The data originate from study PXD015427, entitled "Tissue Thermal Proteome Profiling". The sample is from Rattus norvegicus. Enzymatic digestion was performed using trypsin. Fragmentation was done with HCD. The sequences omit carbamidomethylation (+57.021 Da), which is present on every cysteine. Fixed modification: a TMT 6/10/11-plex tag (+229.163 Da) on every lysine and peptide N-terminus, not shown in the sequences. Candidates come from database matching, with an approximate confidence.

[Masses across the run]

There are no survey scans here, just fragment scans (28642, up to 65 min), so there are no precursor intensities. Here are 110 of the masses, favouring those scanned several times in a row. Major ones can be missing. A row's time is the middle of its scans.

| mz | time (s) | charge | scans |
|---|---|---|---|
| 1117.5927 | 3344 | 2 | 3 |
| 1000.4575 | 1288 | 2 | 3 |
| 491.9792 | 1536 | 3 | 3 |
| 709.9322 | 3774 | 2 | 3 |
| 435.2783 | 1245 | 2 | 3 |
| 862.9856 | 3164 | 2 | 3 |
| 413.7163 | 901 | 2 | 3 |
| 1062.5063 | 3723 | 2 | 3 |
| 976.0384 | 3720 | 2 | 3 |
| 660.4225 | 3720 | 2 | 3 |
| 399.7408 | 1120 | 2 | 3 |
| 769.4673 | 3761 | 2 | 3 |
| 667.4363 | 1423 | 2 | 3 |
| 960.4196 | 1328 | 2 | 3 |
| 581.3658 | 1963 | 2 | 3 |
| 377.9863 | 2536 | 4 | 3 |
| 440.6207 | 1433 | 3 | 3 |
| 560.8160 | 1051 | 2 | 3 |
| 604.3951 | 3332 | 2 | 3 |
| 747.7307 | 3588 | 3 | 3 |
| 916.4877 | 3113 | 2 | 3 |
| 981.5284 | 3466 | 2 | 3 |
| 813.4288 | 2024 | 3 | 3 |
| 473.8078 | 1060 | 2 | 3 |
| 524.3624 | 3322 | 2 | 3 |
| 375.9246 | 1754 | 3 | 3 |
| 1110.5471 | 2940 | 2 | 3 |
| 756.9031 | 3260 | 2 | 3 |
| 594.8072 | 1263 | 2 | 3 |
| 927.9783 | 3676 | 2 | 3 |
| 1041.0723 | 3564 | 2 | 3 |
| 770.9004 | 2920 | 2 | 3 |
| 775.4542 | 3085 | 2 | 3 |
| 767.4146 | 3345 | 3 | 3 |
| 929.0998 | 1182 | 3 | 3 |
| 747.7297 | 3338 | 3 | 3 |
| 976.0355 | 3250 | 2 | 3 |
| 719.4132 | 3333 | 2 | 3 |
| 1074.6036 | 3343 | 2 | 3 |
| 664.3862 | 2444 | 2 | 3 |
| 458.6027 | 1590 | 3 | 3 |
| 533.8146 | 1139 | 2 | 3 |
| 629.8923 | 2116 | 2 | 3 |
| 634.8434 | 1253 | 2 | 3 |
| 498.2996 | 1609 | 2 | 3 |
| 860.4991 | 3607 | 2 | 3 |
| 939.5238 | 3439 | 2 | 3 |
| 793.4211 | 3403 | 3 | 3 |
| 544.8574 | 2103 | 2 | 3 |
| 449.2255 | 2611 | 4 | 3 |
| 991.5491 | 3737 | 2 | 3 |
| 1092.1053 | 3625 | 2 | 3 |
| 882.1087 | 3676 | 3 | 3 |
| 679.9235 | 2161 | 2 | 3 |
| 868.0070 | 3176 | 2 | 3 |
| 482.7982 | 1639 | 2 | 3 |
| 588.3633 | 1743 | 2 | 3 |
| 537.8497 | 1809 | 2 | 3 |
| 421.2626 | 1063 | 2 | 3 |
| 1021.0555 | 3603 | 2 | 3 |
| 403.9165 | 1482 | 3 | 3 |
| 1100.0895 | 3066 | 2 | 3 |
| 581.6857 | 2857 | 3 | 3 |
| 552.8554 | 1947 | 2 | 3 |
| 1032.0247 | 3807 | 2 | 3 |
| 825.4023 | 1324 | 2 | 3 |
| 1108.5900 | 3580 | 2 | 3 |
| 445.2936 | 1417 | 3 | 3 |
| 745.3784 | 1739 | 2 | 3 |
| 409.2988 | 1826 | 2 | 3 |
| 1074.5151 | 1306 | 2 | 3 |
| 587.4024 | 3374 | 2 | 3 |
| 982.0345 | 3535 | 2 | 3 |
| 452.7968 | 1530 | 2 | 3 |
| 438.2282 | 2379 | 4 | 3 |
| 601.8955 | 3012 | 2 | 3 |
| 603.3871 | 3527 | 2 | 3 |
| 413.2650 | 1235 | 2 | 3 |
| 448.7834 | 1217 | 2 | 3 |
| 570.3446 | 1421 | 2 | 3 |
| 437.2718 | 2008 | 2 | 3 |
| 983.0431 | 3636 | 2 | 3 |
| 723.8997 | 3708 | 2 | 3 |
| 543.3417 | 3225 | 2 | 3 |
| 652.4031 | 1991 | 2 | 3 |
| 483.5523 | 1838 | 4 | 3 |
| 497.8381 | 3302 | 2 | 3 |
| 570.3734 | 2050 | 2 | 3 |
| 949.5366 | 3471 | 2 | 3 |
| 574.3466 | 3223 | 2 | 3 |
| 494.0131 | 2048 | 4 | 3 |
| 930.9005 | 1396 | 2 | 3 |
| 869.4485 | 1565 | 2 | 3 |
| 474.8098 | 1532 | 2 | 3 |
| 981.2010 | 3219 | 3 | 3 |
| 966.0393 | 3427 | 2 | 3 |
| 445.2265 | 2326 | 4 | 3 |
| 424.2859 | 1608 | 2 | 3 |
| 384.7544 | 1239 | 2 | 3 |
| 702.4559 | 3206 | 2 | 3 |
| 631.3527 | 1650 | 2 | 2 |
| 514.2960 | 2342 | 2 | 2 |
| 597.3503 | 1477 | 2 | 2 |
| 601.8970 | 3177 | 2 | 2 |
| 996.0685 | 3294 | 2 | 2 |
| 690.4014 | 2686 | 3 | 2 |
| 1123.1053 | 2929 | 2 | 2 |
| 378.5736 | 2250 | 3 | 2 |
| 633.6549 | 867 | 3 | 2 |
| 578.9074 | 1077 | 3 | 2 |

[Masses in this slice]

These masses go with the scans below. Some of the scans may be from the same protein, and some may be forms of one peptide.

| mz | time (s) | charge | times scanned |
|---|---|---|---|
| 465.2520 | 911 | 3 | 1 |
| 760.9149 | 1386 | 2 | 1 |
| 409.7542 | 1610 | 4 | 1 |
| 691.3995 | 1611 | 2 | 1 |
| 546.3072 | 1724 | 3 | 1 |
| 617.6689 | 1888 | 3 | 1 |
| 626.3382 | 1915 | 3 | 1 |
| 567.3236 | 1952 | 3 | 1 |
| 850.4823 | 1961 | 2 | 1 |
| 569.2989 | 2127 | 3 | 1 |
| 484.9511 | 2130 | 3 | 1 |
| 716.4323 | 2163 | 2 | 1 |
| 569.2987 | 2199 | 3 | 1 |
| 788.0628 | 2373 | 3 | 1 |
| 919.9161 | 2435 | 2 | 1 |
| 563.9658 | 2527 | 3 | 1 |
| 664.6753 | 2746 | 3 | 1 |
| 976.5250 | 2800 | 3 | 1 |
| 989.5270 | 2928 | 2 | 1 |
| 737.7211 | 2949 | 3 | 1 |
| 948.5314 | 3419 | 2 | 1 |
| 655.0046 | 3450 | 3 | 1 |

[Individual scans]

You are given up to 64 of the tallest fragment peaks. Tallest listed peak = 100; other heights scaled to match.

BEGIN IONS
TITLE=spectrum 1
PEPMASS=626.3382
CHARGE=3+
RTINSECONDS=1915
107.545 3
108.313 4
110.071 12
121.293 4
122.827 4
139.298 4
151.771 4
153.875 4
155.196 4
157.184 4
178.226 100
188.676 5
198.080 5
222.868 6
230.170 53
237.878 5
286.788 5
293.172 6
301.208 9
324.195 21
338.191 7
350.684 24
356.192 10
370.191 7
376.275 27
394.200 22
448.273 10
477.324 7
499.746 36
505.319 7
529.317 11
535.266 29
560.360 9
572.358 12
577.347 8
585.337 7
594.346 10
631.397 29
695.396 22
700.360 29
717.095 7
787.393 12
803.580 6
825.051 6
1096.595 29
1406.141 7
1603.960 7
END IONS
Peak labels:
230.170	whole tag
499.746	b7^2
535.266	b8^2
700.360	b4
631.397	y4-CH4SO
376.275	y1
350.684	b4^2
695.396	y4
394.200	b5^2
110.071	imm. H
787.393	b5
448.273	b2
560.360	y3-CH4SO
301.208	b1
477.324	y2
585.337	b3
293.172	b3^2
Suggested sequence: AFHDSPNALAM[Oxidation]TK
How sure: 0.99
Source protein: Dynein axonemal heavy chain 7 (Dnah7, Q63170)

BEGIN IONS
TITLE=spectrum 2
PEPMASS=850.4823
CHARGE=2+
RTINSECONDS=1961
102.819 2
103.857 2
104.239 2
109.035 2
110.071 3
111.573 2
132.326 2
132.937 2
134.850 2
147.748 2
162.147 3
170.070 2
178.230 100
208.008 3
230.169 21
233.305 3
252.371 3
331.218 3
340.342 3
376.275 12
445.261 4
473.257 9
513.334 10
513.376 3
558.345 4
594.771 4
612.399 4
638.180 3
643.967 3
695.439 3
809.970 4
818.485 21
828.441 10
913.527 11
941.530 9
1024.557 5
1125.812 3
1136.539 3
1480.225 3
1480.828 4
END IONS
Peak labels:
230.169	whole tag
818.485	parent-CH4SO^2
376.275	y1
913.527	a7
828.441	b6
513.334	y2
941.530	b7
473.257	b2
1024.557	b8-CH4SO
558.345	a3
612.399	y3
445.261	a2
331.218	a1
695.439	y4-CH4SO
110.071	imm. H
Suggested sequence: ENLGQGIM[Oxidation]VHK
How sure: 0.99
Source protein: Epoxide hydrolase 1 (Ephx1, P07687)

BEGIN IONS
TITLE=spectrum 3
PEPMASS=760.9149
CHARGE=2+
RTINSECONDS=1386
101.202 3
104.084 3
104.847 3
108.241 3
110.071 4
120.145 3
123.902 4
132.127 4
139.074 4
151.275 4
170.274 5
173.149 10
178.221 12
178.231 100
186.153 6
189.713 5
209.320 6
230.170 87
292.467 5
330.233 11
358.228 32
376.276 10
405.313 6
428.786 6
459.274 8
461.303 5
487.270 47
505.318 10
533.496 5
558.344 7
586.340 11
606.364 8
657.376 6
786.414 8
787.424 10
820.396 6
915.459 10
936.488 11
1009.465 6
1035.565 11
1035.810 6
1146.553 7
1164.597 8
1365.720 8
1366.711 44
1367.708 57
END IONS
Peak labels:
230.170	whole tag
487.270	b2
358.228	b1
330.233	a1
586.340	b3
915.459	b6
505.318	y2
376.276	y1
459.274	a2
786.414	b5
606.364	y3
558.344	a3
657.376	b4
Suggested sequence: QEVAEETEK
How sure: 0.99
Source protein: Dynein axonemal heavy chain 7 (Dnah7, Q63170)

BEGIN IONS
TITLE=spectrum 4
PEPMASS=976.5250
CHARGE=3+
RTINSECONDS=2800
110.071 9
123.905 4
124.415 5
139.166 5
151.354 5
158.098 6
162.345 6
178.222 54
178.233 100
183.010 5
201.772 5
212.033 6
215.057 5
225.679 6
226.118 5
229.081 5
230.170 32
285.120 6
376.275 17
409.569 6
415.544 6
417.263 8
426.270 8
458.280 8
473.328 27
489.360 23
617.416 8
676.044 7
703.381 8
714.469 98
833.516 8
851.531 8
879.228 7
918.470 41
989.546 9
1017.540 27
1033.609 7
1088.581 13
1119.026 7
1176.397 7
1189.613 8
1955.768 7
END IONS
Peak labels:
714.469	y4
918.470	b7
230.170	whole tag
1017.540	b8
489.360	y2
376.275	y1
1088.581	b9
110.071	imm. H
989.546	a8
1189.613	b10
703.381	b5
458.280	b2
851.531	y5
426.270	y5^2
617.416	y3
226.118	int. PQ
Suggested sequence: LDSASSQVATM[Oxidation]QGELEALHPQLK
How sure: 0.99
Source protein: Dynein axonemal heavy chain 7 (Dnah7, Q63170)

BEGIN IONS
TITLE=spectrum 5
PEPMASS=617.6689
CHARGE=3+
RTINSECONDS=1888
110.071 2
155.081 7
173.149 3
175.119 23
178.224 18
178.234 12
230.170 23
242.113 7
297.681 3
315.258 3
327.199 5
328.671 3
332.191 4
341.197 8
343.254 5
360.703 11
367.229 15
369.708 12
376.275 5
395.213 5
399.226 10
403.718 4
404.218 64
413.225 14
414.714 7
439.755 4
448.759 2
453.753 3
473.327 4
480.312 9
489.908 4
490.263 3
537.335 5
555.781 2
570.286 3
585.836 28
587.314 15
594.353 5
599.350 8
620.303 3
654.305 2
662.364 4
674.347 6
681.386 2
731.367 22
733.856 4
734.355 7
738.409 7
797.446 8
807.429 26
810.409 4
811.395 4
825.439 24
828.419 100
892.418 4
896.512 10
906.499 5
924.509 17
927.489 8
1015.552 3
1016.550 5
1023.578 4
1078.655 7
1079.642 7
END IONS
Peak labels:
828.419	y8
404.218	b7-H2O^2
807.429	b7-H2O
825.439	b7
175.119	y1
230.170	whole tag
731.367	y7
924.509	b8
367.229	b1
587.314	y5
413.225	b7^2
369.708	b6^2
360.703	b6-H2O^2
896.512	a8
480.312	b2
341.197	b5^2
797.446	a7
927.489	y9
738.409	b6
242.113	int. PGS
155.081	int. PG
414.714	y8^2
674.347	y6
906.499	b8-H2O
537.335	b3
594.353	b4
1023.578	b9
811.395	y8-NH3
332.191	b5-H2O^2
810.409	y8-H2O
297.681	b4^2
328.671	y6-H2O^2
453.753	b8-H2O^2
490.263	y4
570.286	y5-NH3
110.071	imm. H
681.386	b5
Suggested sequence: HLGGSGSVVPGSPSLDR
How sure: 0.99
Source protein: Tensin 1 (Tns1, A0A8I6A656)

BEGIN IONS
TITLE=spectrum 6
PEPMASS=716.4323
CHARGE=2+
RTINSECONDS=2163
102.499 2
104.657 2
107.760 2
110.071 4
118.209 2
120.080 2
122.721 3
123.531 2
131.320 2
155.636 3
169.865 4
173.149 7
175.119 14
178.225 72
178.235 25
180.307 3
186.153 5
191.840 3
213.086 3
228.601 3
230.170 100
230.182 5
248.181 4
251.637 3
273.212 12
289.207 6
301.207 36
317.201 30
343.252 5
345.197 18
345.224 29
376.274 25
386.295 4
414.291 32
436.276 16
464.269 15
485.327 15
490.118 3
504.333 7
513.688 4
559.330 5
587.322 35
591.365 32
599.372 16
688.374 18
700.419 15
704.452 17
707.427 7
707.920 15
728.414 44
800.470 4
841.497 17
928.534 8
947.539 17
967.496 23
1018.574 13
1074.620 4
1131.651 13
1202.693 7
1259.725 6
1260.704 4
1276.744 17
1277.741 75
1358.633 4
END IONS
Peak labels:
230.170	whole tag
728.414	b5
301.207	b1
591.365	y3
414.291	b2
376.274	y1
841.497	b6
947.539	y6
704.452	y4
599.372	b4
700.419	a5
485.327	b3
707.920	parent-NH3^2
1018.574	y7
1131.651	y8
273.212	a1
928.534	b7
504.333	y2
707.427	parent-H2O^2
386.295	a2
Suggested sequence: ALANEISQK
How sure: 0.99
Source protein: Dynein axonemal heavy chain 7 (Dnah7, Q63170)

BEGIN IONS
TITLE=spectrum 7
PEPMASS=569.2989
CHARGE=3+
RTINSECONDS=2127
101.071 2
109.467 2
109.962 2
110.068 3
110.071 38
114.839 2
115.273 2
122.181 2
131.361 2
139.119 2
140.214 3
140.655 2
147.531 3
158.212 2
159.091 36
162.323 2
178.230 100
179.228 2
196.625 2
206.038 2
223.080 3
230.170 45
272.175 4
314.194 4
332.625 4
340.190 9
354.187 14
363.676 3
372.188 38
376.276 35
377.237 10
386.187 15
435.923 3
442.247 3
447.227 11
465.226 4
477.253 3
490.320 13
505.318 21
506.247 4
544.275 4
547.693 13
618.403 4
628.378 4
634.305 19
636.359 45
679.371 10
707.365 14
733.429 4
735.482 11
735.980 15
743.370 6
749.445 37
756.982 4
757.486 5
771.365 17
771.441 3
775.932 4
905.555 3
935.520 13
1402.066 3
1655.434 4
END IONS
Peak labels:
230.170	whole tag
636.359	y3
110.071	imm. H
749.445	y4
159.091	imm. W
376.276	y1
505.318	y2
634.305	b3
771.365	b4
386.187	b4^2
707.365	b4-CH4SO
935.520	y5
743.370	a4
506.247	b2
442.247	b2-CH4SO
101.071	imm. Q
Suggested sequence: EM[Oxidation]QHWIMEK
How sure: 0.99
Source protein: 45 kDa calcium-binding protein (Sdf4, Q91ZS3)

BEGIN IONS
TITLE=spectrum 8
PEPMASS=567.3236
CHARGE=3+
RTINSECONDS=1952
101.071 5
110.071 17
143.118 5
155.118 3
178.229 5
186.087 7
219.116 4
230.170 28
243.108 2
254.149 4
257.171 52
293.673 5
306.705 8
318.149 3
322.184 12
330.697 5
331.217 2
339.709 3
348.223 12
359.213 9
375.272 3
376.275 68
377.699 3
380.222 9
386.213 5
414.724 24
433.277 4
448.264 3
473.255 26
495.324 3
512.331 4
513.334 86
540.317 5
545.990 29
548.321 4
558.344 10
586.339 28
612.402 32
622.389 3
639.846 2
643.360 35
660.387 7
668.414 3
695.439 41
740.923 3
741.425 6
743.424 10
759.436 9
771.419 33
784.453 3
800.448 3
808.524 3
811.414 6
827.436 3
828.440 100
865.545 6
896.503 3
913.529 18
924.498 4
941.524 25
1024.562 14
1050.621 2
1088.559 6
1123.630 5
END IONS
Same neutral mass as scan 2, in a different charge state and at about the same time. Recurring here: that scan's b2, b6, b7, y1, y2 and y3.
Peak labels:
828.440	b6
513.334	y2
376.275	y1
257.171	y2^2
695.439	y4-CH4SO
643.360	b4
771.419	b5
612.402	y3
545.990	parent-CH4SO^3
586.339	b3
230.170	whole tag
473.255	b2
941.524	b7
913.529	a7
110.071	imm. H
1024.562	b8-CH4SO
348.223	y4-CH4SO^2
558.344	a3
743.424	a5
380.222	y4^2
759.436	y4
359.213	b1
306.705	y3^2
186.087	int. GQ
811.414	b6-NH3
865.545	y6-CH4SO
1088.559	b8
741.425	y4-H2O
1123.630	b9-CH4SO
101.071	imm. Q
924.498	b7-NH3
800.448	a6
808.524	y5-CH4SO
495.324	y2-H2O
318.149	int. GIM[Oxidation]
331.217	a1
243.108	int. GQG
1050.621	y8-CH4SO
Suggested sequence: ENLGQGIM[Oxidation]VHK
How sure: 0.99
Source protein: Epoxide hydrolase 1 (Ephx1, P07687)

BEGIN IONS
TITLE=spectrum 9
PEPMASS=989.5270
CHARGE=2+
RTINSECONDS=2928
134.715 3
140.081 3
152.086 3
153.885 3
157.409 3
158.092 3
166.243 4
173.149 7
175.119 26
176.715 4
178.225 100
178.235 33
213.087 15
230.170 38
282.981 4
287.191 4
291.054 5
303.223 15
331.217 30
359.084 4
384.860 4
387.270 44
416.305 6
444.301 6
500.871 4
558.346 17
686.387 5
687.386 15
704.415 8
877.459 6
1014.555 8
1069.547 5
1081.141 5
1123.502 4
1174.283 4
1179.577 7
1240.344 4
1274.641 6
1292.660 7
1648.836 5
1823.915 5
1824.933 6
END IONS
Peak labels:
387.270	y3
230.170	whole tag
331.217	b1
175.119	y1
558.346	b3
213.087	int. PD
687.386	b4
303.223	a1
1014.555	y9
1292.660	b9
1179.577	b8
416.305	a2
444.301	b2
877.459	b5
686.387	y6
158.092	y1-NH3
Suggested sequence: TLNEW[Trp->Kynurenin]SSQISPDLVR
How sure: 0.90
Source protein: Glutamate--cysteine ligase regulatory subunit (Gclm, P48508)

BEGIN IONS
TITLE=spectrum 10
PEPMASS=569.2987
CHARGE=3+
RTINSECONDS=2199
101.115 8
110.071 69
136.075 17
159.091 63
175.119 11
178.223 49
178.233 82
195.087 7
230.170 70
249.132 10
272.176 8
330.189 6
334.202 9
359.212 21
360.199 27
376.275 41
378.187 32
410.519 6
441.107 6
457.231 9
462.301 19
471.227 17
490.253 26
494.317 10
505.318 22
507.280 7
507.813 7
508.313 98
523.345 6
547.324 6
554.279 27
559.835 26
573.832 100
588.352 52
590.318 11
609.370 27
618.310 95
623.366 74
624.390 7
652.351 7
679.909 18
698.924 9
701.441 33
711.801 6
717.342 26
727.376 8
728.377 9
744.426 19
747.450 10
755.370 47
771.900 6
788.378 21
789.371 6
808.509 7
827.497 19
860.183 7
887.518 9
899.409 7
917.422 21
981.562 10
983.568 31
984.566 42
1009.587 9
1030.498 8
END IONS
Peak labels:
618.310	b3
230.170	whole tag
110.071	imm. H
159.091	imm. W
588.352	y3-CH4SO
755.370	b4
376.275	y1
701.441	y4-CH4SO
378.187	b4^2
490.253	b2
505.318	y2
359.212	b1
471.227	b5^2
590.318	a3
887.518	y5-CH4SO
727.376	a4
652.351	y3
Suggested sequence: EMQHWIM[Oxidation]EK
How sure: 0.99
Source protein: 45 kDa calcium-binding protein (Sdf4, Q91ZS3)

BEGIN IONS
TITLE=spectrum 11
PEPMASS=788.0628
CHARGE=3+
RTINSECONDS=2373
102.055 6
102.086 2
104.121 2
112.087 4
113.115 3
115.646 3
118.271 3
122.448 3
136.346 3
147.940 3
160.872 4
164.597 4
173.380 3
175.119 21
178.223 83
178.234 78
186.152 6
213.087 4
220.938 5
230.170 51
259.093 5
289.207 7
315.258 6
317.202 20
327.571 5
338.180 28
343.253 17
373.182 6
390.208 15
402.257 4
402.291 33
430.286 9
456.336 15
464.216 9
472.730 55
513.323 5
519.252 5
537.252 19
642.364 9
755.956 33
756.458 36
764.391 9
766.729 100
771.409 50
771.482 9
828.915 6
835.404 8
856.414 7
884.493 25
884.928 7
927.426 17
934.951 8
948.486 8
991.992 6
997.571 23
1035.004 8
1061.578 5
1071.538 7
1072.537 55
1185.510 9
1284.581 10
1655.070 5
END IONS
Peak labels:
766.729	parent-CH4SO^3
472.730	y8^2
230.170	whole tag
771.409	b5-CH4SO
402.291	a2
338.180	y5^2
884.493	b6-CH4SO
997.571	b7-CH4SO
175.119	y1
317.202	b1
537.252	y9^2
927.426	y8-NH3
390.208	y3
1284.581	y11-NH3
464.216	y8-NH3^2
764.391	y13^2
430.286	b2
642.364	b4-CH4SO
1185.510	y10-NH3
948.486	b6
835.404	b5
1035.004	b16-H2O^2
289.207	a1
884.928	y15-NH3^2
102.055	imm. E
373.182	y3-NH3
828.915	y14^2
1061.578	b7
519.252	y4
513.323	b3-CH4SO
112.087	imm. R-NH3
Suggested sequence: SIM[Oxidation]EEILVEEGPDRENTR
How sure: 0.99
Source protein: MYCBP-associated protein (Mycbpap, Q69CM7)

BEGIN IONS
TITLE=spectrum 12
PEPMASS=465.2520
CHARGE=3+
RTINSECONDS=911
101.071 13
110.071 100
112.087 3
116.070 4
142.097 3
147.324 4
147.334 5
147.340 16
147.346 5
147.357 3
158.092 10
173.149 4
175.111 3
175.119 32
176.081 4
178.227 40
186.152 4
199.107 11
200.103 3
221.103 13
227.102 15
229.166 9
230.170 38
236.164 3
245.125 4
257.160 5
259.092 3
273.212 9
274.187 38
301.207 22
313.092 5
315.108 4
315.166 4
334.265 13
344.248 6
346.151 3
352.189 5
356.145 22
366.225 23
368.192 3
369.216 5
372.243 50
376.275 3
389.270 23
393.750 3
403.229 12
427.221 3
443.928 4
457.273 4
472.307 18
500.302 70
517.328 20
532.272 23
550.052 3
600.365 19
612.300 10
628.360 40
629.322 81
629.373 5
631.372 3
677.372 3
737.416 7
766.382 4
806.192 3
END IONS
Peak labels:
110.071	imm. H
629.322	y5
500.302	b3
372.243	b2
628.360	b4
230.170	whole tag
274.187	y2
175.119	y1
532.272	y4
356.145	int. PEE
301.207	b1
600.365	a4
472.307	a3
227.102	int. PE
101.071	imm. Q
403.229	y3
199.107	int. PE-CO
612.300	y5-NH3
158.092	y1-NH3
273.212	a1
344.248	a2
257.160	y2-NH3
766.382	y6
315.166	y5^2
112.087	imm. R-NH3
200.103	int. AQ
259.092	int. EE
Suggested sequence: AAQQHPEEVR
How sure: 0.99
Source protein: Dipeptidyl peptidase 3 (Dpp3, O55096)

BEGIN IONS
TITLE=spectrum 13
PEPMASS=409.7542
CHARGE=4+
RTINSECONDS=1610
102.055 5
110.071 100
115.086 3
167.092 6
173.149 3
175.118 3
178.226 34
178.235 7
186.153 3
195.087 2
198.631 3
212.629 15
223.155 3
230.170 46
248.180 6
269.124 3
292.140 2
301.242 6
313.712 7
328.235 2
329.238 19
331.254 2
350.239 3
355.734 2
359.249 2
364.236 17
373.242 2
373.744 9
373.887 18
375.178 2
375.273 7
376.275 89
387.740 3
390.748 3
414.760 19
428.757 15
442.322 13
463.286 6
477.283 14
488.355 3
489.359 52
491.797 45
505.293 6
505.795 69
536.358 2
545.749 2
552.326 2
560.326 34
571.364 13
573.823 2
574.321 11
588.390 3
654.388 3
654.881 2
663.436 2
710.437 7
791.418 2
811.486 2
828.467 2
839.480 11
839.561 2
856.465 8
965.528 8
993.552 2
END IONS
Peak labels:
110.071	imm. H
376.275	y1
505.795	b7^2
489.359	y2
230.170	whole tag
329.238	b1
364.236	b4^2
428.757	b5^2
477.283	b6^2
442.322	b2
571.364	b3
839.480	b5-NH3
574.321	b8^2
313.712	y3^2
710.437	b4-NH3
301.242	a1
167.092	int. GH-CO
102.055	imm. E
390.748	y5^2
654.388	y9^2
195.087	int. GH
292.140	int. PGH
993.552	b7-NH3
359.249	y1-NH3
Suggested sequence: VLEREPGHLK
How sure: 0.99
Source protein: FK506-binding protein-like (Fkbpl, Q6MG81)

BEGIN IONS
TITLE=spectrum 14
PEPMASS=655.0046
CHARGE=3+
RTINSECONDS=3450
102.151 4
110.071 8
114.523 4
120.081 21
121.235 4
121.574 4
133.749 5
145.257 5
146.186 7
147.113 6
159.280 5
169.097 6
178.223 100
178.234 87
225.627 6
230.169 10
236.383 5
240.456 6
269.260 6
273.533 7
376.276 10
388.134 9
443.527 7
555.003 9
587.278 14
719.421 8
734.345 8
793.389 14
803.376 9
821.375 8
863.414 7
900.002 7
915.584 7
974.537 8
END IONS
Peak labels: none made
Suggested sequence: unidentified

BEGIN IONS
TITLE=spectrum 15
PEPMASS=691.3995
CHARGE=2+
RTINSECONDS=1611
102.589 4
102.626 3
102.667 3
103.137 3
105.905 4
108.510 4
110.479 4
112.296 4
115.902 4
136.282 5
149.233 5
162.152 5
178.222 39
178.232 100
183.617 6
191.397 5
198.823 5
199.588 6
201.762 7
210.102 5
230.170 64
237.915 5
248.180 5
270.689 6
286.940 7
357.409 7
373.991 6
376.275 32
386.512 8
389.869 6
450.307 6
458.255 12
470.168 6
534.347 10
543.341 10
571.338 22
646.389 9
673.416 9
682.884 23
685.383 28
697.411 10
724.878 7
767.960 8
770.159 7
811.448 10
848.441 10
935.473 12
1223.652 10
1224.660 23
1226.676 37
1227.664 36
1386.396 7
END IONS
Peak labels:
230.170	whole tag
376.275	y1
685.383	b5
682.884	parent-NH3^2
571.338	b4
458.255	b3
935.473	b7
697.411	y4
811.448	y5
848.441	b6
534.347	y3
543.341	a4
Suggested sequence: GGNLNYSAK
How sure: 0.90
Source protein: Lysosomal dipeptide transporter MFSD1 (Mfsd1, D3ZV75)

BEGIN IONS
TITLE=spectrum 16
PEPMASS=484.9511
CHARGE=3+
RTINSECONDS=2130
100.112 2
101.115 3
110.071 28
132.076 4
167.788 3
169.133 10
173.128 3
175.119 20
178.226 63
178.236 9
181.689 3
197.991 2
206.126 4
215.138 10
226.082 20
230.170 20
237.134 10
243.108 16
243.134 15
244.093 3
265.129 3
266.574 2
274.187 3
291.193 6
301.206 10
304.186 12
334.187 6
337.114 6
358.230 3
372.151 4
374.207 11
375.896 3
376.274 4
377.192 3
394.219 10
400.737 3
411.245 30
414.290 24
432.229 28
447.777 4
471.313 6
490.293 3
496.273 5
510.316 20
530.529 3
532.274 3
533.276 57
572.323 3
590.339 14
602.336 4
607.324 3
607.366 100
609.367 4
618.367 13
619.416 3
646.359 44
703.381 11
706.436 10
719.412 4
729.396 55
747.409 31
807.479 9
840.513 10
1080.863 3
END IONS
Peak labels:
607.366	y5
533.276	b3
729.396	b5-H2O
646.359	b4
747.409	b5
411.245	y3
432.229	b2
110.071	imm. H
510.316	y4
230.170	whole tag
175.119	y1
618.367	a4
304.186	y5^2
215.138	int. TL
394.219	y3-NH3
706.436	y6
237.134	int. VH
807.479	y7
334.187	int. PVH
719.412	a5
206.126	y3^2
274.187	y2
Suggested sequence: SDTLTVPVHVR
How sure: 0.99
Source protein: Shroom family member 3 (Shroom3, A0ABK0LXV9)

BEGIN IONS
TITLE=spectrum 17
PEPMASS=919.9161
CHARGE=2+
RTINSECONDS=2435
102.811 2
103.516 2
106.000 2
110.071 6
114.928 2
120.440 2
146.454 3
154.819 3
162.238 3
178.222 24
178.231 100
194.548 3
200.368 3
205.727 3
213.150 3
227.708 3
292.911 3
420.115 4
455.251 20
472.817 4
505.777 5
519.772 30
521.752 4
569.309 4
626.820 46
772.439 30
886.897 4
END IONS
Peak labels: none made
Suggested sequence: unknown

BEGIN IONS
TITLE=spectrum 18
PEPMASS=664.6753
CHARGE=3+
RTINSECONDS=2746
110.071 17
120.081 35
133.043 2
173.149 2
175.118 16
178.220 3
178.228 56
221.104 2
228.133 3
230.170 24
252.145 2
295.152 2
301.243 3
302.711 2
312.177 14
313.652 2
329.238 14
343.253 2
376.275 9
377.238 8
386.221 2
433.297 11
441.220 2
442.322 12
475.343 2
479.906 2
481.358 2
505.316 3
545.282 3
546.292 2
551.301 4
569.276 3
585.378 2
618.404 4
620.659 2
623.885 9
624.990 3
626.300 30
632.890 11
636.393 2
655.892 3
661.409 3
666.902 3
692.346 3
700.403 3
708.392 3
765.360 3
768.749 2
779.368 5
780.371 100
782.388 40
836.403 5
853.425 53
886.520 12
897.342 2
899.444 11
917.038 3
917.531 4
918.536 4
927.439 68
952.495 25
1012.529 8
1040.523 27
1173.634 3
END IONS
Peak labels:
780.371	b6
927.439	b7
853.425	y8
782.388	y7
120.081	imm. F
626.300	y5
1040.523	b8
952.495	y9
230.170	whole tag
110.071	imm. H
175.118	y1
312.177	y2
899.444	a7
377.238	b1
1012.529	a8
836.403	y8-NH3
551.301	b3
569.276	y4
765.360	y7-NH3
228.133	int. VAG
441.220	y3
295.152	y2-NH3
313.652	y5^2
Suggested sequence: FSSGGDFLVAGVGQEHR
How sure: 0.99
Source protein: U3 small nucleolar RNA-interacting protein 2 (Rrp9, F7EPW8)

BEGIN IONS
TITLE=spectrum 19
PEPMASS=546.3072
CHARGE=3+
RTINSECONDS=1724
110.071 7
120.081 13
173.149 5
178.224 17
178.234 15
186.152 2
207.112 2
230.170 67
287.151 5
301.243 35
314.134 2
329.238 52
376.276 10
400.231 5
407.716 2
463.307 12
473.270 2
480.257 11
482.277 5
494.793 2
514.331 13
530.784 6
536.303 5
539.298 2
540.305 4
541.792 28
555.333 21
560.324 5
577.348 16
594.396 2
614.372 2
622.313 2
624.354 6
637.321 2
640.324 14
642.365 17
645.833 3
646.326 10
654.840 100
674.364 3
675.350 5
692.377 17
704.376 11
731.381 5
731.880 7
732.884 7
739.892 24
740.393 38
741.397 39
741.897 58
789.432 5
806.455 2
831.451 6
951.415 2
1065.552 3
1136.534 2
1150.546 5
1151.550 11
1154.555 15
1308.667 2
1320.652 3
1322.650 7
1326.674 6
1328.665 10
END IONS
Peak labels:
654.840	y9^2
230.170	whole tag
329.238	b1
301.243	a1
541.792	y7^2
555.333	b3
642.365	b4
692.377	y4
577.348	y3
120.081	imm. F
463.307	y2
646.326	y9-NH3^2
376.276	y1
624.354	b4-H2O
530.784	b7^2
831.451	y5-NH3
789.432	b5
675.350	y4-NH3
560.324	y3-NH3
540.305	parent-H2O^3
674.364	y4-H2O
1065.552	y7-NH3
645.833	y9-H2O^2
1308.667	y9
614.372	a4
473.270	b6^2
314.134	int. PES
622.313	b9-H2O^2
Suggested sequence: VPESFRDNSK
How sure: 0.99
Source protein: RCG45489, isoform CRA_a (Stom, F7EZ18)

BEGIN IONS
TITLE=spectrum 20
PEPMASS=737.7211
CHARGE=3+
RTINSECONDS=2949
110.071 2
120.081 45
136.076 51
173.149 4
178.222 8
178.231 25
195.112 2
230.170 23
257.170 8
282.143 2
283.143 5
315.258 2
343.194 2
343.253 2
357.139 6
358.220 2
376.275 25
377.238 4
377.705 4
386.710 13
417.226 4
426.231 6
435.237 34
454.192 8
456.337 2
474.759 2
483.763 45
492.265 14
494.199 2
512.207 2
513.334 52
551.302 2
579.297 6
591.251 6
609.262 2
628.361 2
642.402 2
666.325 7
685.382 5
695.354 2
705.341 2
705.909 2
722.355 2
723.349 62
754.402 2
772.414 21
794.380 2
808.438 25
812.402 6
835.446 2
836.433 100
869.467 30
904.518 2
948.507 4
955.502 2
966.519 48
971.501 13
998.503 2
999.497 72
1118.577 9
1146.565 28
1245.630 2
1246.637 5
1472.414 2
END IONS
Peak labels:
836.433	b6
999.497	b7
723.349	b5
513.334	y2
136.076	imm. Y
966.519	y7
483.763	y7^2
120.081	imm. F
435.237	y6^2
869.467	y6
1146.565	b8
376.275	y1
808.438	a6
230.170	whole tag
772.414	y5
492.265	b2
386.710	y5^2
971.501	a7
1118.577	a8
454.192	int. PPSGD
257.170	y2^2
666.325	b4
426.231	y6-H2O^2
591.251	int. PPSGDH
579.297	b3
357.139	int. PSGD
685.382	y4
948.507	y7-H2O
377.705	y5-H2O^2
377.238	b1
343.194	y4^2
110.071	imm. H
695.354	a5
1245.630	b9
754.402	y5-H2O
195.112	int. PP
494.199	int. PSGDH
551.302	a3
282.143	int. PPS
705.341	b5-H2O
474.759	y7-H2O^2
628.361	y3
Suggested sequence: FDSSGIYFVPPSGDHK
How sure: 0.99
Source protein: Dynein axonemal heavy chain 7 (Dnah7, Q63170)

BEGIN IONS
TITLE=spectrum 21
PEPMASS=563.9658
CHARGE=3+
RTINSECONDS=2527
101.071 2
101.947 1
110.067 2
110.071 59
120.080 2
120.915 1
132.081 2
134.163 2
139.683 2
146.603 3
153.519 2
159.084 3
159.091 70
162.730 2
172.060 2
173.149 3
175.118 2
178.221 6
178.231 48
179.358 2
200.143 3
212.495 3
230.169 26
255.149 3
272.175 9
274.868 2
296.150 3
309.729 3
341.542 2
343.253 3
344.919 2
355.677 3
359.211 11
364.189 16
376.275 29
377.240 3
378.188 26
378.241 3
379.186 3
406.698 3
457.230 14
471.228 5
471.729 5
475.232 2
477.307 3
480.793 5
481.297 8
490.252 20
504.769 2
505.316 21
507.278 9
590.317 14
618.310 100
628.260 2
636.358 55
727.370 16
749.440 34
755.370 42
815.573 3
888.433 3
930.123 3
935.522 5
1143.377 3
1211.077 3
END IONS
Compared with scan 10, the neutral mass is about 16.00 Da lighter. Recurring here: scan 10's b1, b2, b3, b4, b4^2, b5^2, y1 and y2. Shifted by that mass: scan 10's y3 to 636.358.
Peak labels:
618.310	b3
159.091	imm. W
110.071	imm. H
636.358	y3
755.370	b4
749.440	y4
376.275	y1
230.169	whole tag
378.188	b4^2
505.316	y2
490.252	b2
727.370	a4
590.317	a3
359.211	b1
471.729	b5^2 iso1
935.522	y5
471.228	b5^2
101.071	imm. Q
Suggested sequence: EMQHWIMEK
How sure: 0.99
Source protein: 45 kDa calcium-binding protein (Sdf4, Q91ZS3)

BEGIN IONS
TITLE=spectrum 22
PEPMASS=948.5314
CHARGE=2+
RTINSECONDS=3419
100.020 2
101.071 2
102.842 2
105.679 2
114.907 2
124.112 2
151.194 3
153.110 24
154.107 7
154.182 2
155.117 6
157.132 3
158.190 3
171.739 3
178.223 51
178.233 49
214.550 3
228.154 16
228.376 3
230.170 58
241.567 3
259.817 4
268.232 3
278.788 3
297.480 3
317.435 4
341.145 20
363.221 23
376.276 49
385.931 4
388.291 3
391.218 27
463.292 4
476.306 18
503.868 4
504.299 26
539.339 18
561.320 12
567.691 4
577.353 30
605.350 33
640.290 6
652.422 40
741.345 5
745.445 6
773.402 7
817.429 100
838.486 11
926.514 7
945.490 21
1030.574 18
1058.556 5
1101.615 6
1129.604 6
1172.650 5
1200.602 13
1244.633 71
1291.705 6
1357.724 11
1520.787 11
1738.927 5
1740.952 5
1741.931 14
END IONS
Peak labels: none made
Suggested sequence: no peptide assigned

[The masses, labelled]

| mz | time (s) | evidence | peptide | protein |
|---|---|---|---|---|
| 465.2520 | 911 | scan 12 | AAQQHPEEVR | Dpp3 |
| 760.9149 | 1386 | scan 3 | QEVAEETEK | Dnah7 |
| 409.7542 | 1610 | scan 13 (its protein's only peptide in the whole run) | VLEREPGHLK | Fkbpl (rests on one peptide) |
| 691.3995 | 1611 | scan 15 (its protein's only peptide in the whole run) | GGNLNYSAK | Mfsd1 (rests on one peptide) |
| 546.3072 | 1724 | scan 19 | VPESFRDNSK | Stom |
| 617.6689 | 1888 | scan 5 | HLGGSGSVVPGSPSLDR | Tns1 |
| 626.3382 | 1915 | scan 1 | AFHDSPNALAM[Oxidation]TK | Dnah7 |
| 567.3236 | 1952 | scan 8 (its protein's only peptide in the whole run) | ENLGQGIM[Oxidation]VHK | Ephx1 (rests on one peptide) |
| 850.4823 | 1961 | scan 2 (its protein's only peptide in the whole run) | ENLGQGIM[Oxidation]VHK | Ephx1 (rests on one peptide) |
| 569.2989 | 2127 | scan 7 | EM[Oxidation]QHWIMEK | Sdf4 |
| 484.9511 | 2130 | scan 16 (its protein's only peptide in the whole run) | SDTLTVPVHVR | Shroom3 (rests on one peptide) |
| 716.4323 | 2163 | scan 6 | ALANEISQK | Dnah7 |
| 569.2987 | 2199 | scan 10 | EMQHWIM[Oxidation]EK | Sdf4 |
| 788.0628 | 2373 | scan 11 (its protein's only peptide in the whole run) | SIM[Oxidation]EEILVEEGPDRENTR | Mycbpap (rests on one peptide) |
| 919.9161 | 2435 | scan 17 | unknown | - |
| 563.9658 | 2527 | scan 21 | EMQHWIMEK | Sdf4 |
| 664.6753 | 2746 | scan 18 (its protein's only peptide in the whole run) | FSSGGDFLVAGVGQEHR | Rrp9 (rests on one peptide) |
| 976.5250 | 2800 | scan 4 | LDSASSQVATM[Oxidation]QGELEALHPQLK | Dnah7 |
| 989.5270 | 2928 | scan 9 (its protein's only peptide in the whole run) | TLNEW[Trp->Kynurenin]SSQISPDLVR | Gclm (rests on one peptide) |
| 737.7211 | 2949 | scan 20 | FDSSGIYFVPPSGDHK | Dnah7 |
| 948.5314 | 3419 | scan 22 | unknown | - |
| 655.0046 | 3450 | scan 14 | unknown | - |

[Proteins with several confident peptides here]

- Scans 1, 3, 4, 6 and 20: 5 peptides of Dynein axonemal heavy chain 7 (Dnah7, Q63170). These scans cover residues 846-858, 2628-2650, 3210-3227 and 3708-3723 of its 4057 residues.